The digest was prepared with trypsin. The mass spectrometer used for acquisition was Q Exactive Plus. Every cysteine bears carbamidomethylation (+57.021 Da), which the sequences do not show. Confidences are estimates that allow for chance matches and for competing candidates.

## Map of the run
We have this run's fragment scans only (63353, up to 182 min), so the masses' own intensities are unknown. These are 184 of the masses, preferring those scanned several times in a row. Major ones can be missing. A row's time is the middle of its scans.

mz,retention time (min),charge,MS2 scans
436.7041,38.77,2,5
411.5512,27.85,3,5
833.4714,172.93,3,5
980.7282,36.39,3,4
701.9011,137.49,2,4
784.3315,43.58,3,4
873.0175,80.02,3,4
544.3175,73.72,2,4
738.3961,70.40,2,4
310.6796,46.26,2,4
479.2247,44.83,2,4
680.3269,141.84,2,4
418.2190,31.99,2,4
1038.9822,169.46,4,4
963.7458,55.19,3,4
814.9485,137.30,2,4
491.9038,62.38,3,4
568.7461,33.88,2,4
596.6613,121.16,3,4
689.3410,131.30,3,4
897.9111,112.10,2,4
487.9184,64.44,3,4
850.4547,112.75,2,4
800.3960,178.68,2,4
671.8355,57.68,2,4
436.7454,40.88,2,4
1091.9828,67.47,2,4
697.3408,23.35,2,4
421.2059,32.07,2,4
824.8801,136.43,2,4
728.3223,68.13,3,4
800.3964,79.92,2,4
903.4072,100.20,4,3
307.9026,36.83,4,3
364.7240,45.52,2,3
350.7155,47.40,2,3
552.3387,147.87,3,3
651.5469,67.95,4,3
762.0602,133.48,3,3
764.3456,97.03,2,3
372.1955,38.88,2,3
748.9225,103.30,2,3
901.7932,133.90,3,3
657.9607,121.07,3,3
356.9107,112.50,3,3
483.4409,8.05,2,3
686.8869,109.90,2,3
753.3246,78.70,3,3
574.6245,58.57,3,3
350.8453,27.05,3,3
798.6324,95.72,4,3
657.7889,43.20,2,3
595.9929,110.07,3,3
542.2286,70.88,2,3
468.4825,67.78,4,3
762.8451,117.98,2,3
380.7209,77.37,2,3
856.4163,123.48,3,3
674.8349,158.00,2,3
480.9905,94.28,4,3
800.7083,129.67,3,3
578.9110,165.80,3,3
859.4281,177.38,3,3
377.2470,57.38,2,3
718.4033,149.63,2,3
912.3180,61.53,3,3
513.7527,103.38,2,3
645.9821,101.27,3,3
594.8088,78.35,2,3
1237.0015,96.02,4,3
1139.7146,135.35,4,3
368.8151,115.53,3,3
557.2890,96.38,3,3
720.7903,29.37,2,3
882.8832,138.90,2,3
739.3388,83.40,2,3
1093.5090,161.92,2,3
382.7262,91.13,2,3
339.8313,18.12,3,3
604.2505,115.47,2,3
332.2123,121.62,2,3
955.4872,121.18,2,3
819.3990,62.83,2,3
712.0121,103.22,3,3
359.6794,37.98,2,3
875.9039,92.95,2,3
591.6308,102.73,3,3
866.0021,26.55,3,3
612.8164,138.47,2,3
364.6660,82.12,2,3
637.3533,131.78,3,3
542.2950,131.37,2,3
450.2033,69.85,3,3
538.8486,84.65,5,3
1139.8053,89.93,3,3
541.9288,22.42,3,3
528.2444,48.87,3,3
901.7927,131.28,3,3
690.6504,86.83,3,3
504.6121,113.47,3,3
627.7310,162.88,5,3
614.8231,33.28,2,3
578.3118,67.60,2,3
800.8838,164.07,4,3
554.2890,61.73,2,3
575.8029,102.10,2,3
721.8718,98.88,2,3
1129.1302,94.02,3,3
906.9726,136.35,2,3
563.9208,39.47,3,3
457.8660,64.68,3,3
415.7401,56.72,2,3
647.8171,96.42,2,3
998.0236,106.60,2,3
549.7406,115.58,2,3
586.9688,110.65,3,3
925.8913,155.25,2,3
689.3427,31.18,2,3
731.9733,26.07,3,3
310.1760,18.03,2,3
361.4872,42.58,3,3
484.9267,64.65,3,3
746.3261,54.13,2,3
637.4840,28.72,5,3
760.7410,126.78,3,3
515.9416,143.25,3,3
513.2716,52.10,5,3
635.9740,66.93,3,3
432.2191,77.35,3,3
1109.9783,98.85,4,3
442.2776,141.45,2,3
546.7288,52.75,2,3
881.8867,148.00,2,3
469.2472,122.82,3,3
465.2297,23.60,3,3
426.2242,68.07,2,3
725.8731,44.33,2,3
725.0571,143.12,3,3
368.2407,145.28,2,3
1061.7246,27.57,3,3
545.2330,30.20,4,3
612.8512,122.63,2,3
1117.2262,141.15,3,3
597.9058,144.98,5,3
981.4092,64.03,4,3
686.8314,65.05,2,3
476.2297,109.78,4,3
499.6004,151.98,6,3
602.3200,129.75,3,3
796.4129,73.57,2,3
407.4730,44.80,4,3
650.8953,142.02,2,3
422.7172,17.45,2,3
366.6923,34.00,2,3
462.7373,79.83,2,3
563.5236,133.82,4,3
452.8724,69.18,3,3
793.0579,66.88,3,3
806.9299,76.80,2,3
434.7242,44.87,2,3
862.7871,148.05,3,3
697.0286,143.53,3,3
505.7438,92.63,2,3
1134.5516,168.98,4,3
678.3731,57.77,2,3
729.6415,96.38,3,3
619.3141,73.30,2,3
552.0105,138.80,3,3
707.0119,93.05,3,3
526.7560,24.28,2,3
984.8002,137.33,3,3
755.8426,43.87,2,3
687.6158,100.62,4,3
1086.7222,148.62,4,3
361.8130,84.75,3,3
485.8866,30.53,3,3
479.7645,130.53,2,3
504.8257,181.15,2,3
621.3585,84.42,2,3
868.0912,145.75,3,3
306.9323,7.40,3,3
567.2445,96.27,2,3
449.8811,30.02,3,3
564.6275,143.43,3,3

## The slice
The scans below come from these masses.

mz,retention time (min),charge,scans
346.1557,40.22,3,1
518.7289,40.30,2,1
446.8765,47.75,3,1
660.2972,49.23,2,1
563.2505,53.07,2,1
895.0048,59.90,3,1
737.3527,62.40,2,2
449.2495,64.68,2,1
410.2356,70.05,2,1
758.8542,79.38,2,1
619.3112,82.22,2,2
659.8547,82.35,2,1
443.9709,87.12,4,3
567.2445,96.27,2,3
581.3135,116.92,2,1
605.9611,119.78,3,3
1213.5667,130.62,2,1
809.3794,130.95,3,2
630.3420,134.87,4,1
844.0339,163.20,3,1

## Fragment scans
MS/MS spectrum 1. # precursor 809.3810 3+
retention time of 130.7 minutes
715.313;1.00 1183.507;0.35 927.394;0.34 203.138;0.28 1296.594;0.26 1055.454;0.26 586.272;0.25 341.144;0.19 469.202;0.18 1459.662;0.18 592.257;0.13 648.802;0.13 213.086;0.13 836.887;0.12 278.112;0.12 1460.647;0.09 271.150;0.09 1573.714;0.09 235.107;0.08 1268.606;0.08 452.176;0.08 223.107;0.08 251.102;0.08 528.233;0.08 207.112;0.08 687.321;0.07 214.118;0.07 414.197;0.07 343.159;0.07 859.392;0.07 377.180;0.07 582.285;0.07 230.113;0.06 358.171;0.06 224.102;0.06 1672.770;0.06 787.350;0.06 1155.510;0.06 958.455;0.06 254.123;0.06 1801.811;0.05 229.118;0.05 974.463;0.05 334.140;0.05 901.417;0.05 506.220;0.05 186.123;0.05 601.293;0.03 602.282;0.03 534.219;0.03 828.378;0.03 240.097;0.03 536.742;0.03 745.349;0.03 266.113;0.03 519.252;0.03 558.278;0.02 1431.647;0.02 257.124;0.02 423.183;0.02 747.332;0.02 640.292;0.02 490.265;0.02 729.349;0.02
Annotation:
186.123 → internal-NV-CO
203.138 → y2
207.112 → internal-YA-CO
213.086 → internal-PD
214.118 → internal-NV
223.107 → internal-SY-CO
229.118 → b3++
235.107 → internal-YA
251.102 → internal-SY
254.123 → b2-NH3
257.124 → internal-QQ
271.150 → b2
278.112 → internal-YN
341.144 → internal-PDQ
343.159 → internal-NVE
377.180 → internal-YNV
414.197 → internal-NVEA
423.183 → internal-ATSY
469.202 → internal-PDQQ
490.265 → internal-LYNV
506.220 → internal-YNVE
519.252 → internal-QLYN
528.233 → b8++
558.278 → a4
582.285 → internal-PDQQL
586.272 → b4
592.257 → b9++
640.292 → b10-NH3++
648.802 → b10++
687.321 → a5
715.313 → b5
745.349 → internal-PDQQLY
787.350 → b12++
828.378 → b13-NH3++
836.887 → b13++
901.417 → b14++
927.394 → b7
1055.454 → b8
1155.510 → a9
1183.507 → b9
1268.606 → a10
1296.594 → b10
1459.662 → b11
1573.714 → b12
1672.770 → b13
1801.811 → b14
Plausible peptides:
1. NRWEEPDQQLYNVEATSYAL - 0.99

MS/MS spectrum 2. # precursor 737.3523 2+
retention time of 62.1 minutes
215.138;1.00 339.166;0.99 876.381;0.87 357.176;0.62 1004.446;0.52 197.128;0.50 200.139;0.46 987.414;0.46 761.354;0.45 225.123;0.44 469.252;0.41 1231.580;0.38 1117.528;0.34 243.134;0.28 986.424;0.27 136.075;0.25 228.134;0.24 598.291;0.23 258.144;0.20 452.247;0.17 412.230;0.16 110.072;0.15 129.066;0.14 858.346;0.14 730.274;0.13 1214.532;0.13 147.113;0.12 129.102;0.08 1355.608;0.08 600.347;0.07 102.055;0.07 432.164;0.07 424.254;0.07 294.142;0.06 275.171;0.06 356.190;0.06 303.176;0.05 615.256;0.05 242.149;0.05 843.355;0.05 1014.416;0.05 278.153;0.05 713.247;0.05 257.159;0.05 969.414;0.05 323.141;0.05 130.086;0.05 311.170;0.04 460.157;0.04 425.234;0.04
Annotation:
102.055 → a1
110.072 → imm H
129.102 → y1-H2O
130.086 → y1-NH3
136.075 → imm Y
147.113 → y1
200.139 → internal-IN-CO
215.138 → a2
225.123 → b2-H2O
228.134 → internal-IN
242.149 → internal-LQ
243.134 → b2
257.159 → y2-H2O
258.144 → y2-NH3
275.171 → y2
339.166 → b3-H2O
356.190 → internal-NLQ
357.176 → b3
412.230 → y3
452.247 → b4-H2O
469.252 → y4
598.291 → y5
761.354 → y6
876.381 → y7
986.424 → y8-H2O
987.414 → y8-NH3
1004.446 → y8
1117.528 → y9
1214.532 → y10-NH3
1231.580 → y10
Plausible peptides:
1. EINLQDYEGHQK - 0.99

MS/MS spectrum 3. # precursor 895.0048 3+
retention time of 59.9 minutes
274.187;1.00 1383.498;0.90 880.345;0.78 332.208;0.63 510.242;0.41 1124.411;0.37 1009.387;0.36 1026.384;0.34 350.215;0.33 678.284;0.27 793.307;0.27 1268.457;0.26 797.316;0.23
Annotation:
274.187 → y2
332.208 → b3-H2O
350.215 → b3
510.242 → b4
678.284 → y5
793.307 → y6
797.316 → b7
880.345 → y7
1009.387 → y8
1026.384 → b9
1124.411 → y9
1268.457 → y11
1383.498 → y12
Plausible peptides:
1. HLVCN[Deamidated]GDNDCLDGSDESDCEDVR with an M+1 precursor - 0.90

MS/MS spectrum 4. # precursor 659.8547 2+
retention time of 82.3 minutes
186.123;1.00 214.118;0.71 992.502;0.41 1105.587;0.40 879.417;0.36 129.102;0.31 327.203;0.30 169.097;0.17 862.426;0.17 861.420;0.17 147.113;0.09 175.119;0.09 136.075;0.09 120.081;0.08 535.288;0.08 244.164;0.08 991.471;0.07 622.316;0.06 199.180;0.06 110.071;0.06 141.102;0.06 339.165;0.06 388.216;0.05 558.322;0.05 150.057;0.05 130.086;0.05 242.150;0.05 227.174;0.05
Annotation:
120.081 → imm F
129.102 → y1-H2O
130.086 → y1-NH3
147.113 → y1
186.123 → a2
199.180 → internal-II-CO
214.118 → b2
227.174 → internal-II
244.164 → y2
327.203 → b3
388.216 → y4
535.288 → y5
622.316 → y6
861.420 → y8-H2O
862.426 → y8-H2O iso1
879.417 → y8
992.502 → y9
1105.587 → y10
Plausible peptides:
1. NVIIEQSFGSPK - 0.99

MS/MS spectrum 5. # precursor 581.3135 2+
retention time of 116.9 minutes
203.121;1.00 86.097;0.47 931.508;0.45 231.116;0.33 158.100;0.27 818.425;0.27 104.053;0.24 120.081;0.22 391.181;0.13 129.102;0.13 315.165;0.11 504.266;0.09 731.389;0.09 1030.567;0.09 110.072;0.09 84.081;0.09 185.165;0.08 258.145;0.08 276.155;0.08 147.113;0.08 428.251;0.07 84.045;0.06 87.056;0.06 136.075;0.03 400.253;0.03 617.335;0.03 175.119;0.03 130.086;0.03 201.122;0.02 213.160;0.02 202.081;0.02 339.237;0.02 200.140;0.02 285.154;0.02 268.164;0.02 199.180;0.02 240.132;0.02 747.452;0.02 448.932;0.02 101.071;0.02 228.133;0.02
Annotation:
84.045 → imm E-H2O
84.081 → imm K-NH3
86.097 → imm L/I
87.056 → imm N
104.053 → imm M
129.102 → y1-H2O
130.086 → y1-NH3
147.113 → y1
185.165 → internal-VL-CO
200.140 → internal-NL-CO
201.122 → internal-LS
202.081 → internal-SN
203.121 → a2
213.160 → internal-VL
228.133 → internal-NL
231.116 → b2
258.145 → y2-H2O
276.155 → y2
315.165 → internal-LSN
391.181 → y3
428.251 → internal-LSNL
504.266 → y4
731.389 → y6
818.425 → y7
931.508 → y8
1030.567 → y9
Plausible peptides:
1. MVLSNLLDEK - 0.99

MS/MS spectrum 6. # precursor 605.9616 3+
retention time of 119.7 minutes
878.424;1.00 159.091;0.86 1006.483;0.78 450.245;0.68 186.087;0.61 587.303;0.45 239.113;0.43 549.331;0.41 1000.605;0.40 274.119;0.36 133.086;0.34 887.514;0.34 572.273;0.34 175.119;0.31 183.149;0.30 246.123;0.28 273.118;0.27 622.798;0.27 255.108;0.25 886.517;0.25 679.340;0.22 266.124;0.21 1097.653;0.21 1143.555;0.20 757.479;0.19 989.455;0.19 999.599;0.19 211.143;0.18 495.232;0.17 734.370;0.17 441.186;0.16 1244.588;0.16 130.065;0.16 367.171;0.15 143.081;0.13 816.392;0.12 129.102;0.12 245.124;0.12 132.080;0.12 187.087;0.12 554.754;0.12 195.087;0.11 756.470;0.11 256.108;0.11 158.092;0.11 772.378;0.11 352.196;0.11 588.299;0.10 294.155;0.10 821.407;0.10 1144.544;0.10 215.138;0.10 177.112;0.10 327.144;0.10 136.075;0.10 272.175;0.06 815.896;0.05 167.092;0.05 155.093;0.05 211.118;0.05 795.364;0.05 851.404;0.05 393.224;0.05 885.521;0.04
Annotation:
158.092 → a2
159.091 → imm W
167.092 → internal-HG-CO
175.119 → y1
186.087 → b2
195.087 → internal-HG
211.118 → internal-TH-CO
215.138 → internal-LT
239.113 → internal-TH
245.124 → a3
246.123 → internal-SW-CO
255.108 → b3-H2O
256.108 → internal-SW-H2O
266.124 → internal-HQ
273.118 → b3
274.119 → internal-SW
294.155 → y5++
352.196 → internal-LTH
367.171 → internal-THQ
393.224 → y3
441.186 → b4-H2O
450.245 → y4
495.232 → y9-NH3++
587.303 → y5
622.798 → y11++
679.340 → y12++
734.370 → y6
772.378 → y13++
815.896 → y14++
821.407 → y7
878.424 → y8
989.455 → y9-NH3
1006.483 → y9
1244.588 → y11
Plausible peptides:
1. [Carbamyl]-AASWLTHQGSFHGAFR - 0.90

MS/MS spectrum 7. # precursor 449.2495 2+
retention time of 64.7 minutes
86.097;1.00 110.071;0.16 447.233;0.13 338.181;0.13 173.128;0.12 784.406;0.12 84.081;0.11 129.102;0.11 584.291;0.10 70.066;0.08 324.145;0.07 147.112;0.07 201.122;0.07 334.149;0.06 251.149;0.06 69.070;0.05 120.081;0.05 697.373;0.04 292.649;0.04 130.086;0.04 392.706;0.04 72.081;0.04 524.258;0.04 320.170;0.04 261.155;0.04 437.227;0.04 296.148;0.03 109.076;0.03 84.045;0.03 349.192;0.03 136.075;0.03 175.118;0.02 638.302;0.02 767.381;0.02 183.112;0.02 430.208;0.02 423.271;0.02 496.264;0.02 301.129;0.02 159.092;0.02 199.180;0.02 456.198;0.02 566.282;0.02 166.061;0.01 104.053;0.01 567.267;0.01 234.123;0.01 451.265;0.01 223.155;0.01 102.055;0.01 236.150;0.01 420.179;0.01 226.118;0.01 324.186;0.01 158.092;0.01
Annotation:
84.081 → imm K-NH3
86.097 → imm L/I
110.071 → imm H
129.102 → y1-H2O
130.086 → y1-NH3
147.112 → y1
159.092 → imm W
173.128 → a2
183.112 → b2-H2O
201.122 → b2
223.155 → internal-LH-CO
251.149 → internal-LH
261.155 → y2
292.649 → y4++
296.148 → internal-HW-CO
301.129 → internal-WN
320.170 → internal-SLH-H2O
324.145 → internal-HW
338.181 → internal-SLH
349.192 → y5++
392.706 → y6++
423.271 → a4
430.208 → y3-NH3
437.227 → internal-LHW
447.233 → y3
451.265 → b4
524.258 → internal-SLHW
566.282 → y4-H2O
567.267 → y4-NH3
584.291 → y4
697.373 → y5
767.381 → y6-NH3
784.406 → y6
Plausible peptides:
1. ISLHWNK - 0.99

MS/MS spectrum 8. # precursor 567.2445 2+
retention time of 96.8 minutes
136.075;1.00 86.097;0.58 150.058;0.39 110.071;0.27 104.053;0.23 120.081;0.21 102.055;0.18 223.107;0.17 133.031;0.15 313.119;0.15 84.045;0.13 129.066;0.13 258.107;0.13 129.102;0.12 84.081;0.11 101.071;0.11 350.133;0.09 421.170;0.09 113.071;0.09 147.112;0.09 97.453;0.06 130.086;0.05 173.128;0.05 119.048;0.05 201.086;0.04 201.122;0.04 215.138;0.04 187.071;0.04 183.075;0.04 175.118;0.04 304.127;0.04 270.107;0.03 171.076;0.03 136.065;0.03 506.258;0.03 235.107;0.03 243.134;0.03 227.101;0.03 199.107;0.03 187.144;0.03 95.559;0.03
Annotation:
84.045 → imm E-H2O
86.097 → imm L/I
101.071 → a2
102.055 → imm E
104.053 → imm M
129.066 → b2
136.075 → imm Y
150.058 → y1
183.075 → internal-EA-H2O
187.071 → internal-GE
201.086 → internal-EA
215.138 → internal-IE-CO
243.134 → internal-IE
258.107 → b3
313.119 → y2
350.133 → internal-GEY
421.170 → b4
Plausible peptides:
1. AGEYIEASYM - 0.98

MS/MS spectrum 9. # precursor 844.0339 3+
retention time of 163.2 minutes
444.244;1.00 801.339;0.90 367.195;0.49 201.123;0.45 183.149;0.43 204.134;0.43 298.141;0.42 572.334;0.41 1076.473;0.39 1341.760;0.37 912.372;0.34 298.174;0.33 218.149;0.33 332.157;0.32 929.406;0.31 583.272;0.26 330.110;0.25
Annotation:
201.123 → internal-SL
204.134 → y2
367.195 → y3
583.272 → y5
801.339 → y7
912.372 → y8-NH3
929.406 → y8
1076.473 → y9
Plausible peptides:
1. ADGPDMQSLFTQYFQSMTDYGK - 0.90

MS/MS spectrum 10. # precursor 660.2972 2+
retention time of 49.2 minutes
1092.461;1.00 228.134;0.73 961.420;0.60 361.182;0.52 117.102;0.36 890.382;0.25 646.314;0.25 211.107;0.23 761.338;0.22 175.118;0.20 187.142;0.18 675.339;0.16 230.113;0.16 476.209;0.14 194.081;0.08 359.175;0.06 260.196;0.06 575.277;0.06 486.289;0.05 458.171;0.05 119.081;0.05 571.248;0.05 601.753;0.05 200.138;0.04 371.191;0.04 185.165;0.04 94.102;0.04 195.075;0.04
Annotation:
175.118 → y1
200.138 → a2
211.107 → b2-NH3
228.134 → b2
359.175 → b3
361.182 → y3
476.209 → y4
575.277 → y5
601.753 → y11-H2O++
646.314 → y6
761.338 → y7
890.382 → y8
961.420 → y9
1092.461 → y10
Plausible peptides:
1. VQMAEDAVDGER - 0.99

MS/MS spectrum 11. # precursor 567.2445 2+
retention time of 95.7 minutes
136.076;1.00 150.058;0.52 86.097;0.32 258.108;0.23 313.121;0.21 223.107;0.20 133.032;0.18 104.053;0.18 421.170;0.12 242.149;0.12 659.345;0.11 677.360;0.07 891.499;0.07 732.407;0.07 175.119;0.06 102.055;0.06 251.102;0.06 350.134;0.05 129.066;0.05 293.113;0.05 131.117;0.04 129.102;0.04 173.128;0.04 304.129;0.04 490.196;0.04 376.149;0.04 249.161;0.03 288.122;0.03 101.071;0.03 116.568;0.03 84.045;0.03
The same precursor as scan 8. The peaks in common include that scan's b2, b3, b4, y1 and y2.
Annotation:
84.045 → imm E-H2O
86.097 → imm L/I
101.071 → a2
102.055 → imm E
104.053 → imm M
129.066 → b2
136.076 → imm Y
150.058 → y1
223.107 → internal-SY-CO
251.102 → internal-SY
258.108 → b3
293.113 → internal-EY
313.121 → y2
350.134 → internal-GEY
421.170 → b4
Plausible peptides:
1. AGEYIEASYM - 0.99

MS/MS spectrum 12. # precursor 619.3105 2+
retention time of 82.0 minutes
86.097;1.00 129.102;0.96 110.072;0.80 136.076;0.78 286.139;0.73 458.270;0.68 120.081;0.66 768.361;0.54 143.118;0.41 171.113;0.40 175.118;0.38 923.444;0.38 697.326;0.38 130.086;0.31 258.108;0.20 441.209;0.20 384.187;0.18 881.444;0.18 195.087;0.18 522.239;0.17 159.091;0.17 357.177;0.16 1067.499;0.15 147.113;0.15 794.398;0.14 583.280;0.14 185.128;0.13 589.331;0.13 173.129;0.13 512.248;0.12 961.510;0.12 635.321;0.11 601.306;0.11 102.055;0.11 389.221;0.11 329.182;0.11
Annotation:
86.097 → imm L/I
110.072 → imm H
143.118 → a2
171.113 → b2
185.128 → internal-AL
195.087 → internal-GH
258.108 → internal-ADA
286.139 → b3
329.182 → a4
357.177 → b4
384.187 → y3
441.209 → y4
512.248 → y5
583.280 → y6
697.326 → y7
768.361 → y8
881.444 → y9
1067.499 → y11
Plausible peptides:
1. VADALANAAGHLD - 0.99

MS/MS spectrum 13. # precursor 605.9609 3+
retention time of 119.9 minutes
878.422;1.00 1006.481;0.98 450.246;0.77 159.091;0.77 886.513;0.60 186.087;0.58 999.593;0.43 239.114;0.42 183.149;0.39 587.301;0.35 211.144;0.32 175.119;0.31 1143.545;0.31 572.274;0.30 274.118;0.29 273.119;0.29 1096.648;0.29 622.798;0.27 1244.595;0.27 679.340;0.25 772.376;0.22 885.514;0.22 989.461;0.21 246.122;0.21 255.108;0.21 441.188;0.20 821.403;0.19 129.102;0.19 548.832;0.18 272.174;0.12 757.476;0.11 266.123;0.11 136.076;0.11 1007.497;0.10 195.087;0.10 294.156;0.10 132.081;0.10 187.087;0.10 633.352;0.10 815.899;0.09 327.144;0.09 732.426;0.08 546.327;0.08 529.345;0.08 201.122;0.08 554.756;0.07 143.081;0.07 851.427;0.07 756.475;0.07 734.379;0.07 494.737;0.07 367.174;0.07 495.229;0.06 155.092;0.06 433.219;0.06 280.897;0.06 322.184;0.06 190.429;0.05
Same precursor as scan 6 and at about the same time. Recurring here: that scan's y7, y8, y9, y11, y11++, y12++, y13++ and y14++.
Annotation:
159.091 → imm W
175.119 → y1
186.087 → b2
195.087 → internal-HG
239.114 → internal-TH
246.122 → internal-SW-CO
255.108 → b3-H2O
266.123 → internal-HQ
273.119 → b3
274.118 → internal-SW
294.156 → y5++
322.184 → y2
367.174 → internal-THQ
433.219 → y4-NH3
441.188 → b4-H2O
450.246 → y4
494.737 → y9-H2O++
495.229 → y9-NH3++
572.274 → b5
587.301 → y5
622.798 → y11++
679.340 → y12++
734.379 → y6
772.376 → y13++
815.899 → y14++
821.403 → y7
851.427 → y15++
878.422 → y8
989.461 → y9-NH3
1006.481 → y9
1143.545 → y10
1244.595 → y11
Plausible peptides:
1. [Carbamyl]-AASWLTHQGSFHGAFR - 0.90

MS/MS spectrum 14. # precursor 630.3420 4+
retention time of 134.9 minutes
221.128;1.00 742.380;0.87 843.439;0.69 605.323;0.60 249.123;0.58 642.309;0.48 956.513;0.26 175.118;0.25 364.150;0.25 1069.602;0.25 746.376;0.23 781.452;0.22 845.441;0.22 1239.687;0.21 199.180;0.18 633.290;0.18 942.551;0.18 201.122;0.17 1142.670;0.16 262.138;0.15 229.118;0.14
Annotation:
175.118 → y1
201.122 → internal-SI
229.118 → internal-VE
364.150 → internal-YEA
605.323 → y5
633.290 → b5
742.380 → y6
746.376 → b6
843.439 → y7
845.441 → b7
956.513 → y8
1069.602 → y9
Plausible peptides:
1. KM[Oxidation]VEEIVKYEALLLTHETSIR - 0.90

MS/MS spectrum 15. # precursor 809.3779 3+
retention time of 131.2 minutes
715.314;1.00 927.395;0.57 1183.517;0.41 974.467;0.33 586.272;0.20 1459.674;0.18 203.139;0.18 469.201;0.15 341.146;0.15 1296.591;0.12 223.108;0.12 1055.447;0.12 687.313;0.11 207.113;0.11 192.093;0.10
Same precursor as scan 1. The peaks in common include scan 1's b4, b5, b7, b8, b9, b10, b11 and y2.
Annotation:
203.139 → y2
341.146 → internal-PDQ
469.201 → internal-PDQQ
586.272 → b4
715.314 → b5
927.395 → b7
1055.447 → b8
1183.517 → b9
1296.591 → b10
1459.674 → b11
Plausible peptides:
1. NRWEEPDQQLYNVEATSYAL - 0.90

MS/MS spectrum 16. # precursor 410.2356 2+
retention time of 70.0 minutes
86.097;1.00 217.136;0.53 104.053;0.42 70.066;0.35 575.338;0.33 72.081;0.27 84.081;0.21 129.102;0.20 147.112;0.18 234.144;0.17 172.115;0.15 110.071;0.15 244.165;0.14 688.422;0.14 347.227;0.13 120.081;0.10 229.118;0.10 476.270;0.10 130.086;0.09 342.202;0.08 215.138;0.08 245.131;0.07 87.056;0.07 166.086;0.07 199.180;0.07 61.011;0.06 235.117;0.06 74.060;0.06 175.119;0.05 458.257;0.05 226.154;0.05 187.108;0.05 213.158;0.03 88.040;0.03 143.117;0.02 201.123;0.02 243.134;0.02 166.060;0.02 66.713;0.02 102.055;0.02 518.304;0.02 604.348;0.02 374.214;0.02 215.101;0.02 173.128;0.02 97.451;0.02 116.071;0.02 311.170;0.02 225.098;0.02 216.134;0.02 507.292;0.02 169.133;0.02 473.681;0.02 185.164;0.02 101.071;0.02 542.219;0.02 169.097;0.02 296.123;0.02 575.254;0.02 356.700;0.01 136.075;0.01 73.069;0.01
Annotation:
72.081 → imm V
84.081 → imm K-NH3
86.097 → imm L/I
102.055 → imm E
104.053 → imm M
129.102 → y1-H2O
130.086 → y1-NH3
147.112 → y1
173.128 → internal-LS-CO
185.164 → internal-IV-CO
201.123 → internal-LS
213.158 → internal-IV
215.138 → internal-EL-CO
216.134 → y2-H2O
217.136 → a2
229.118 → internal-VE
234.144 → y2
243.134 → internal-EL
245.131 → b2
342.202 → internal-IVE
347.227 → y3
458.257 → y4-H2O
476.270 → y4
575.338 → y5
688.422 → y6
Plausible peptides:
1. MIVELSK - 0.50
2. MLVELSK - 0.50
These differ only by I and L, which have the same mass.

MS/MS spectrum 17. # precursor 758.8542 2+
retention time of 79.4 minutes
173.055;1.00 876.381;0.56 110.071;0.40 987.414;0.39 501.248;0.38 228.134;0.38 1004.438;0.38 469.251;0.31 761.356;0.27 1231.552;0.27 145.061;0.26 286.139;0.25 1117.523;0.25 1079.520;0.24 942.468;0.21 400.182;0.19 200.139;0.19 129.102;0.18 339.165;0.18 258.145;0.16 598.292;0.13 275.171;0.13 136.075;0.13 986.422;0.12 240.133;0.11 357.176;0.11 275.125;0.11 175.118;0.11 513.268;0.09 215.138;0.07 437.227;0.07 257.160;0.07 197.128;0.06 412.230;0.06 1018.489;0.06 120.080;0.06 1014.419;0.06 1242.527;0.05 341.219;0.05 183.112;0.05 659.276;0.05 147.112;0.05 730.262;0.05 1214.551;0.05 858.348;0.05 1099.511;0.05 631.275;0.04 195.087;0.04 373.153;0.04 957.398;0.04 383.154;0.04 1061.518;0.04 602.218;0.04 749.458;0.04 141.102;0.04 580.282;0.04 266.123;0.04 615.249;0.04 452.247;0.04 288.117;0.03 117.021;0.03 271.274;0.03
Compared with scan 2, the neutral mass is about 43.00 Da heavier. The peaks in common include that scan's y2, y3, y4, y5, y6, y7, y8 and y9. Moved by the same mass: that scan's b2 to 286.139, b3 to 400.182.
Annotation:
110.071 → imm H
129.102 → y1-H2O
136.075 → imm Y
145.061 → a1
147.112 → y1
173.055 → b1
195.087 → internal-GH
200.139 → internal-IN-CO
228.134 → internal-IN
257.160 → y2-H2O
258.145 → a2
266.123 → internal-HQ
275.171 → y2
286.139 → b2
341.219 → internal-INL
357.176 → internal-LQD
383.154 → b3-NH3
400.182 → b3
412.230 → y3
469.251 → y4
513.268 → b4
580.282 → y5-H2O
598.292 → y5
761.356 → y6
876.381 → y7
986.422 → y8-H2O
987.414 → y8-NH3
1004.438 → y8
1099.511 → y9-H2O
1117.523 → y9
1214.551 → y10-NH3
1242.527 → b10
Plausible peptides:
1. [Carbamyl]-EINLQDYEGHQK - 0.90

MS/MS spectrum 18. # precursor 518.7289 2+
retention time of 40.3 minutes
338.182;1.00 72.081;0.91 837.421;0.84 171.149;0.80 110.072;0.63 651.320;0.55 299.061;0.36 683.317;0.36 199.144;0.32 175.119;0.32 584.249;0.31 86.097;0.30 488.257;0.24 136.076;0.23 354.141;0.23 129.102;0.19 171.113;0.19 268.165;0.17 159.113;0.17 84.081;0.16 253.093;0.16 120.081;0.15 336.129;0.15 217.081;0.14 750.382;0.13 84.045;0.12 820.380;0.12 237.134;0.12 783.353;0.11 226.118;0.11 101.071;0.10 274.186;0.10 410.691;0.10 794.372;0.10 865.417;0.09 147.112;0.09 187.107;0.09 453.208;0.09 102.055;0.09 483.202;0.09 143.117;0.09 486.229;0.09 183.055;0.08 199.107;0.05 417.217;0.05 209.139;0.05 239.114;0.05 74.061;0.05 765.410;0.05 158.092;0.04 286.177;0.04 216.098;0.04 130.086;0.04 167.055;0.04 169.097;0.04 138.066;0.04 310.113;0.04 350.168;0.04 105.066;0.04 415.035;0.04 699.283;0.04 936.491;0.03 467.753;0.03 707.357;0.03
Annotation:
72.081 → imm V
74.061 → imm T
110.072 → imm H
136.076 → imm Y
158.092 → y1-NH3
175.119 → y1
209.139 → internal-HV-CO
217.081 → b2
237.134 → internal-HV
239.114 → internal-TH
336.129 → b3-H2O
338.182 → y2
354.141 → b3
410.691 → y6++
453.208 → b4
483.202 → internal-HVMD
584.249 → b5
683.317 → y5
820.380 → y6
Plausible peptides:
1. DTHVMDYR - 0.99

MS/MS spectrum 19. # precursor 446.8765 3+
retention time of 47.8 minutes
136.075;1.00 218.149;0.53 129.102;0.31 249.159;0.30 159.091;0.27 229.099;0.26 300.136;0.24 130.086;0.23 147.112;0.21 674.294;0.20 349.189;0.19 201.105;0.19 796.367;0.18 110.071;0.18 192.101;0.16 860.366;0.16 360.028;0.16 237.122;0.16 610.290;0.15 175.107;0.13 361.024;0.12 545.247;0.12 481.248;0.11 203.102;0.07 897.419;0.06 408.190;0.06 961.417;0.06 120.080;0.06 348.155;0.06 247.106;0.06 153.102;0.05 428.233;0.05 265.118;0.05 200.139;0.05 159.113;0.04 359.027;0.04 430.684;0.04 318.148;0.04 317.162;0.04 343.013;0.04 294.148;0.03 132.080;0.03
Annotation:
110.071 → imm H
129.102 → y1-H2O
130.086 → y1-NH3
136.075 → imm Y
147.112 → y1
159.091 → imm W
175.107 → internal-TT-CO
203.102 → internal-TT
237.122 → internal-YT-CO
247.106 → internal-YT-H2O
249.159 → a2
265.118 → internal-YT
294.148 → y2
408.190 → y3
430.684 → y6++
481.248 → y4-CH4SO
545.247 → y4
610.290 → y5-CH4SO
674.294 → y5
796.367 → y6-CH4SO
860.366 → y6
897.419 → y7-CH4SO
961.417 → y7
Plausible peptides:
1. IYTTWEHNM[Oxidation]K - 0.99

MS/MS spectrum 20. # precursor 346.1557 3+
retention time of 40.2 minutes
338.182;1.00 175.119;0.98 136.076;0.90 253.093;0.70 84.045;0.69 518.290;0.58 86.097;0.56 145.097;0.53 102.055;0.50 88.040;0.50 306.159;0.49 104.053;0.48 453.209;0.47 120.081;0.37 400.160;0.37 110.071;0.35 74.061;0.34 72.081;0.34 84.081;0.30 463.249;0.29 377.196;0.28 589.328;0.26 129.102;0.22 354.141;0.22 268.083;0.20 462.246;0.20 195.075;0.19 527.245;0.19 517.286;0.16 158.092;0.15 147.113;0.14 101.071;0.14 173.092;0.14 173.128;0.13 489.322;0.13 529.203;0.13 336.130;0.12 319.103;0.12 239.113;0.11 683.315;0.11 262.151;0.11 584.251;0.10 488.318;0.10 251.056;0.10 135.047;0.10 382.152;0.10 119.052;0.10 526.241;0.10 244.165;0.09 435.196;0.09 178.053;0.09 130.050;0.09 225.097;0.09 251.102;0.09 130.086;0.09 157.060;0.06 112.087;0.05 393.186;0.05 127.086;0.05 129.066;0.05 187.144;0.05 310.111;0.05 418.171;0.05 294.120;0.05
Same neutral mass as scan 18, at another charge and at about the same time. Shared peaks include that scan's b3, b4, b5, y1, y2 and y5.
Annotation:
72.081 → imm V
74.061 → imm T
88.040 → a1
104.053 → imm M
110.071 → imm H
112.087 → imm R-NH3
136.076 → imm Y
158.092 → y1-NH3
175.119 → y1
336.130 → b3-H2O
338.182 → y2
354.141 → b3
435.196 → b4-H2O
453.209 → b4
584.251 → b5
683.315 → y5
Plausible peptides:
1. DTHVMDYR - 0.98

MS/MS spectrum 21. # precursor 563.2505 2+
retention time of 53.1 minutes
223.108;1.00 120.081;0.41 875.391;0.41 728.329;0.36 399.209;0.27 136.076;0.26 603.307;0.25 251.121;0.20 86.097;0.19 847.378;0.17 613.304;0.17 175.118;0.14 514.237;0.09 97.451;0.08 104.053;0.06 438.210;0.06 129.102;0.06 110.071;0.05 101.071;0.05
Annotation:
110.071 → imm H
120.081 → imm F
136.076 → imm Y
175.118 → y1
223.108 → a2
399.209 → y3
514.237 → y4
613.304 → y5
728.329 → y6
875.391 → y7
Plausible peptides:
1. SYFDVDHSR - 0.99

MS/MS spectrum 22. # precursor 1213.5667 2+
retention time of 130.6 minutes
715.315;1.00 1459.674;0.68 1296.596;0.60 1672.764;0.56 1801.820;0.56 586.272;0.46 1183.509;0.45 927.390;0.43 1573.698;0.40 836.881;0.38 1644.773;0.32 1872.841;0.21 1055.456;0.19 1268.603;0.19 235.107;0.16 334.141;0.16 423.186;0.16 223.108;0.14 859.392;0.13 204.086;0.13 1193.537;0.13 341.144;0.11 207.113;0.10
The same neutral mass as scan 1, at another charge and at about the same time. Shared peaks include that scan's b8, b9, b10, b11, b12, b13, b13++ and b14.
Annotation:
207.113 → internal-YA-CO
235.107 → internal-YA
341.144 → internal-PDQ
423.186 → internal-ATSY
586.272 → b4
715.315 → b5
836.881 → b13++
927.390 → b7
1055.456 → b8
1183.509 → b9
1268.603 → a10
1296.596 → b10
1459.674 → b11
1573.698 → b12
1644.773 → a13
1672.764 → b13
1801.820 → b14
1872.841 → b15
Plausible peptides:
1. NRWEEPDQQLYNVEATSYAL - 0.98

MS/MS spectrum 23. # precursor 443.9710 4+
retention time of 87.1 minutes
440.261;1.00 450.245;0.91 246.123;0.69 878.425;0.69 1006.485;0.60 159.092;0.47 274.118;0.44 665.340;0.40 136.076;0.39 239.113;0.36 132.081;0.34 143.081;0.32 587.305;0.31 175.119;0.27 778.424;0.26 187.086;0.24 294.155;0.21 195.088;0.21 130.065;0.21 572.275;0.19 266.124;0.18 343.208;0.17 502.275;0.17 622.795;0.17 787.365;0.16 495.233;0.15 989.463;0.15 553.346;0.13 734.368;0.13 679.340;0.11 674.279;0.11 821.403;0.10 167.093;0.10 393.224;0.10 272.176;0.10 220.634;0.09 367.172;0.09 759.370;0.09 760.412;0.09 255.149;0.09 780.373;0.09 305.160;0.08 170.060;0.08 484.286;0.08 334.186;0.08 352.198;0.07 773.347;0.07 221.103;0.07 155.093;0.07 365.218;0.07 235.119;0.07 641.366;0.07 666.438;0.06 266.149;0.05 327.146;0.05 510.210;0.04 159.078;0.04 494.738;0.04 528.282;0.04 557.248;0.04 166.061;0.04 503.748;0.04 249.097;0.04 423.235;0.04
Relative to scan 13, this peptide measures about 43.01 Da lighter. Recurring here: scan 13's y5, y5++, y6, y7, y8, y9, y11++ and y12++. Shifted by that mass: scan 13's b2 to 143.081.
Annotation:
143.081 → b2
159.078 → internal-AS
159.092 → imm W
167.093 → internal-HG-CO
175.119 → y1
195.088 → internal-HG
221.103 → internal-TH-H2O
239.113 → internal-TH
246.123 → internal-SW-CO
266.124 → internal-HQ
274.118 → internal-SW
294.155 → y5++
305.160 → y2-NH3
334.186 → internal-LTH-H2O
352.198 → internal-LTH
367.172 → internal-THQ
393.224 → y3
450.245 → y4
494.738 → y9-H2O++
495.233 → y9-NH3++
503.748 → y9++
572.275 → y10++
587.305 → y5
622.795 → y11++
679.340 → y12++
734.368 → y6
821.403 → y7
878.425 → y8
989.463 → y9-NH3
1006.485 → y9
Plausible peptides:
1. AASWLTHQGSFHGAFR - 0.99

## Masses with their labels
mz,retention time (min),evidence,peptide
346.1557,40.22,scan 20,DTHVMDYR
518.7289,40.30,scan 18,DTHVMDYR
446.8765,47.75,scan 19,IYTTWEHNM[Oxidation]K
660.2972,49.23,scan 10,VQMAEDAVDGER
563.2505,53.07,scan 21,SYFDVDHSR
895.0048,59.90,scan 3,HLVCN[Deamidated]GDNDCLDGSDESDCEDVR with an M+1 precursor
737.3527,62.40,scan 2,EINLQDYEGHQK
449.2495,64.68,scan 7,ISLHWNK
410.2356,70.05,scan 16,MIVELSK (I or L uncertain)
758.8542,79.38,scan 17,[Carbamyl]-EINLQDYEGHQK
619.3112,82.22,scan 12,VADALANAAGHLD
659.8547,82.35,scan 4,NVIIEQSFGSPK
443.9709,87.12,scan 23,AASWLTHQGSFHGAFR
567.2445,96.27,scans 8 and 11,AGEYIEASYM
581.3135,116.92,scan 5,MVLSNLLDEK
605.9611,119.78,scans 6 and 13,[Carbamyl]-AASWLTHQGSFHGAFR
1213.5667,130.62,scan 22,NRWEEPDQQLYNVEATSYAL
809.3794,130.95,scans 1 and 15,NRWEEPDQQLYNVEATSYAL
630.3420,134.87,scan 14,KM[Oxidation]VEEIVKYEALLLTHETSIR
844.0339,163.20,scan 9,ADGPDMQSLFTQYFQSMTDYGK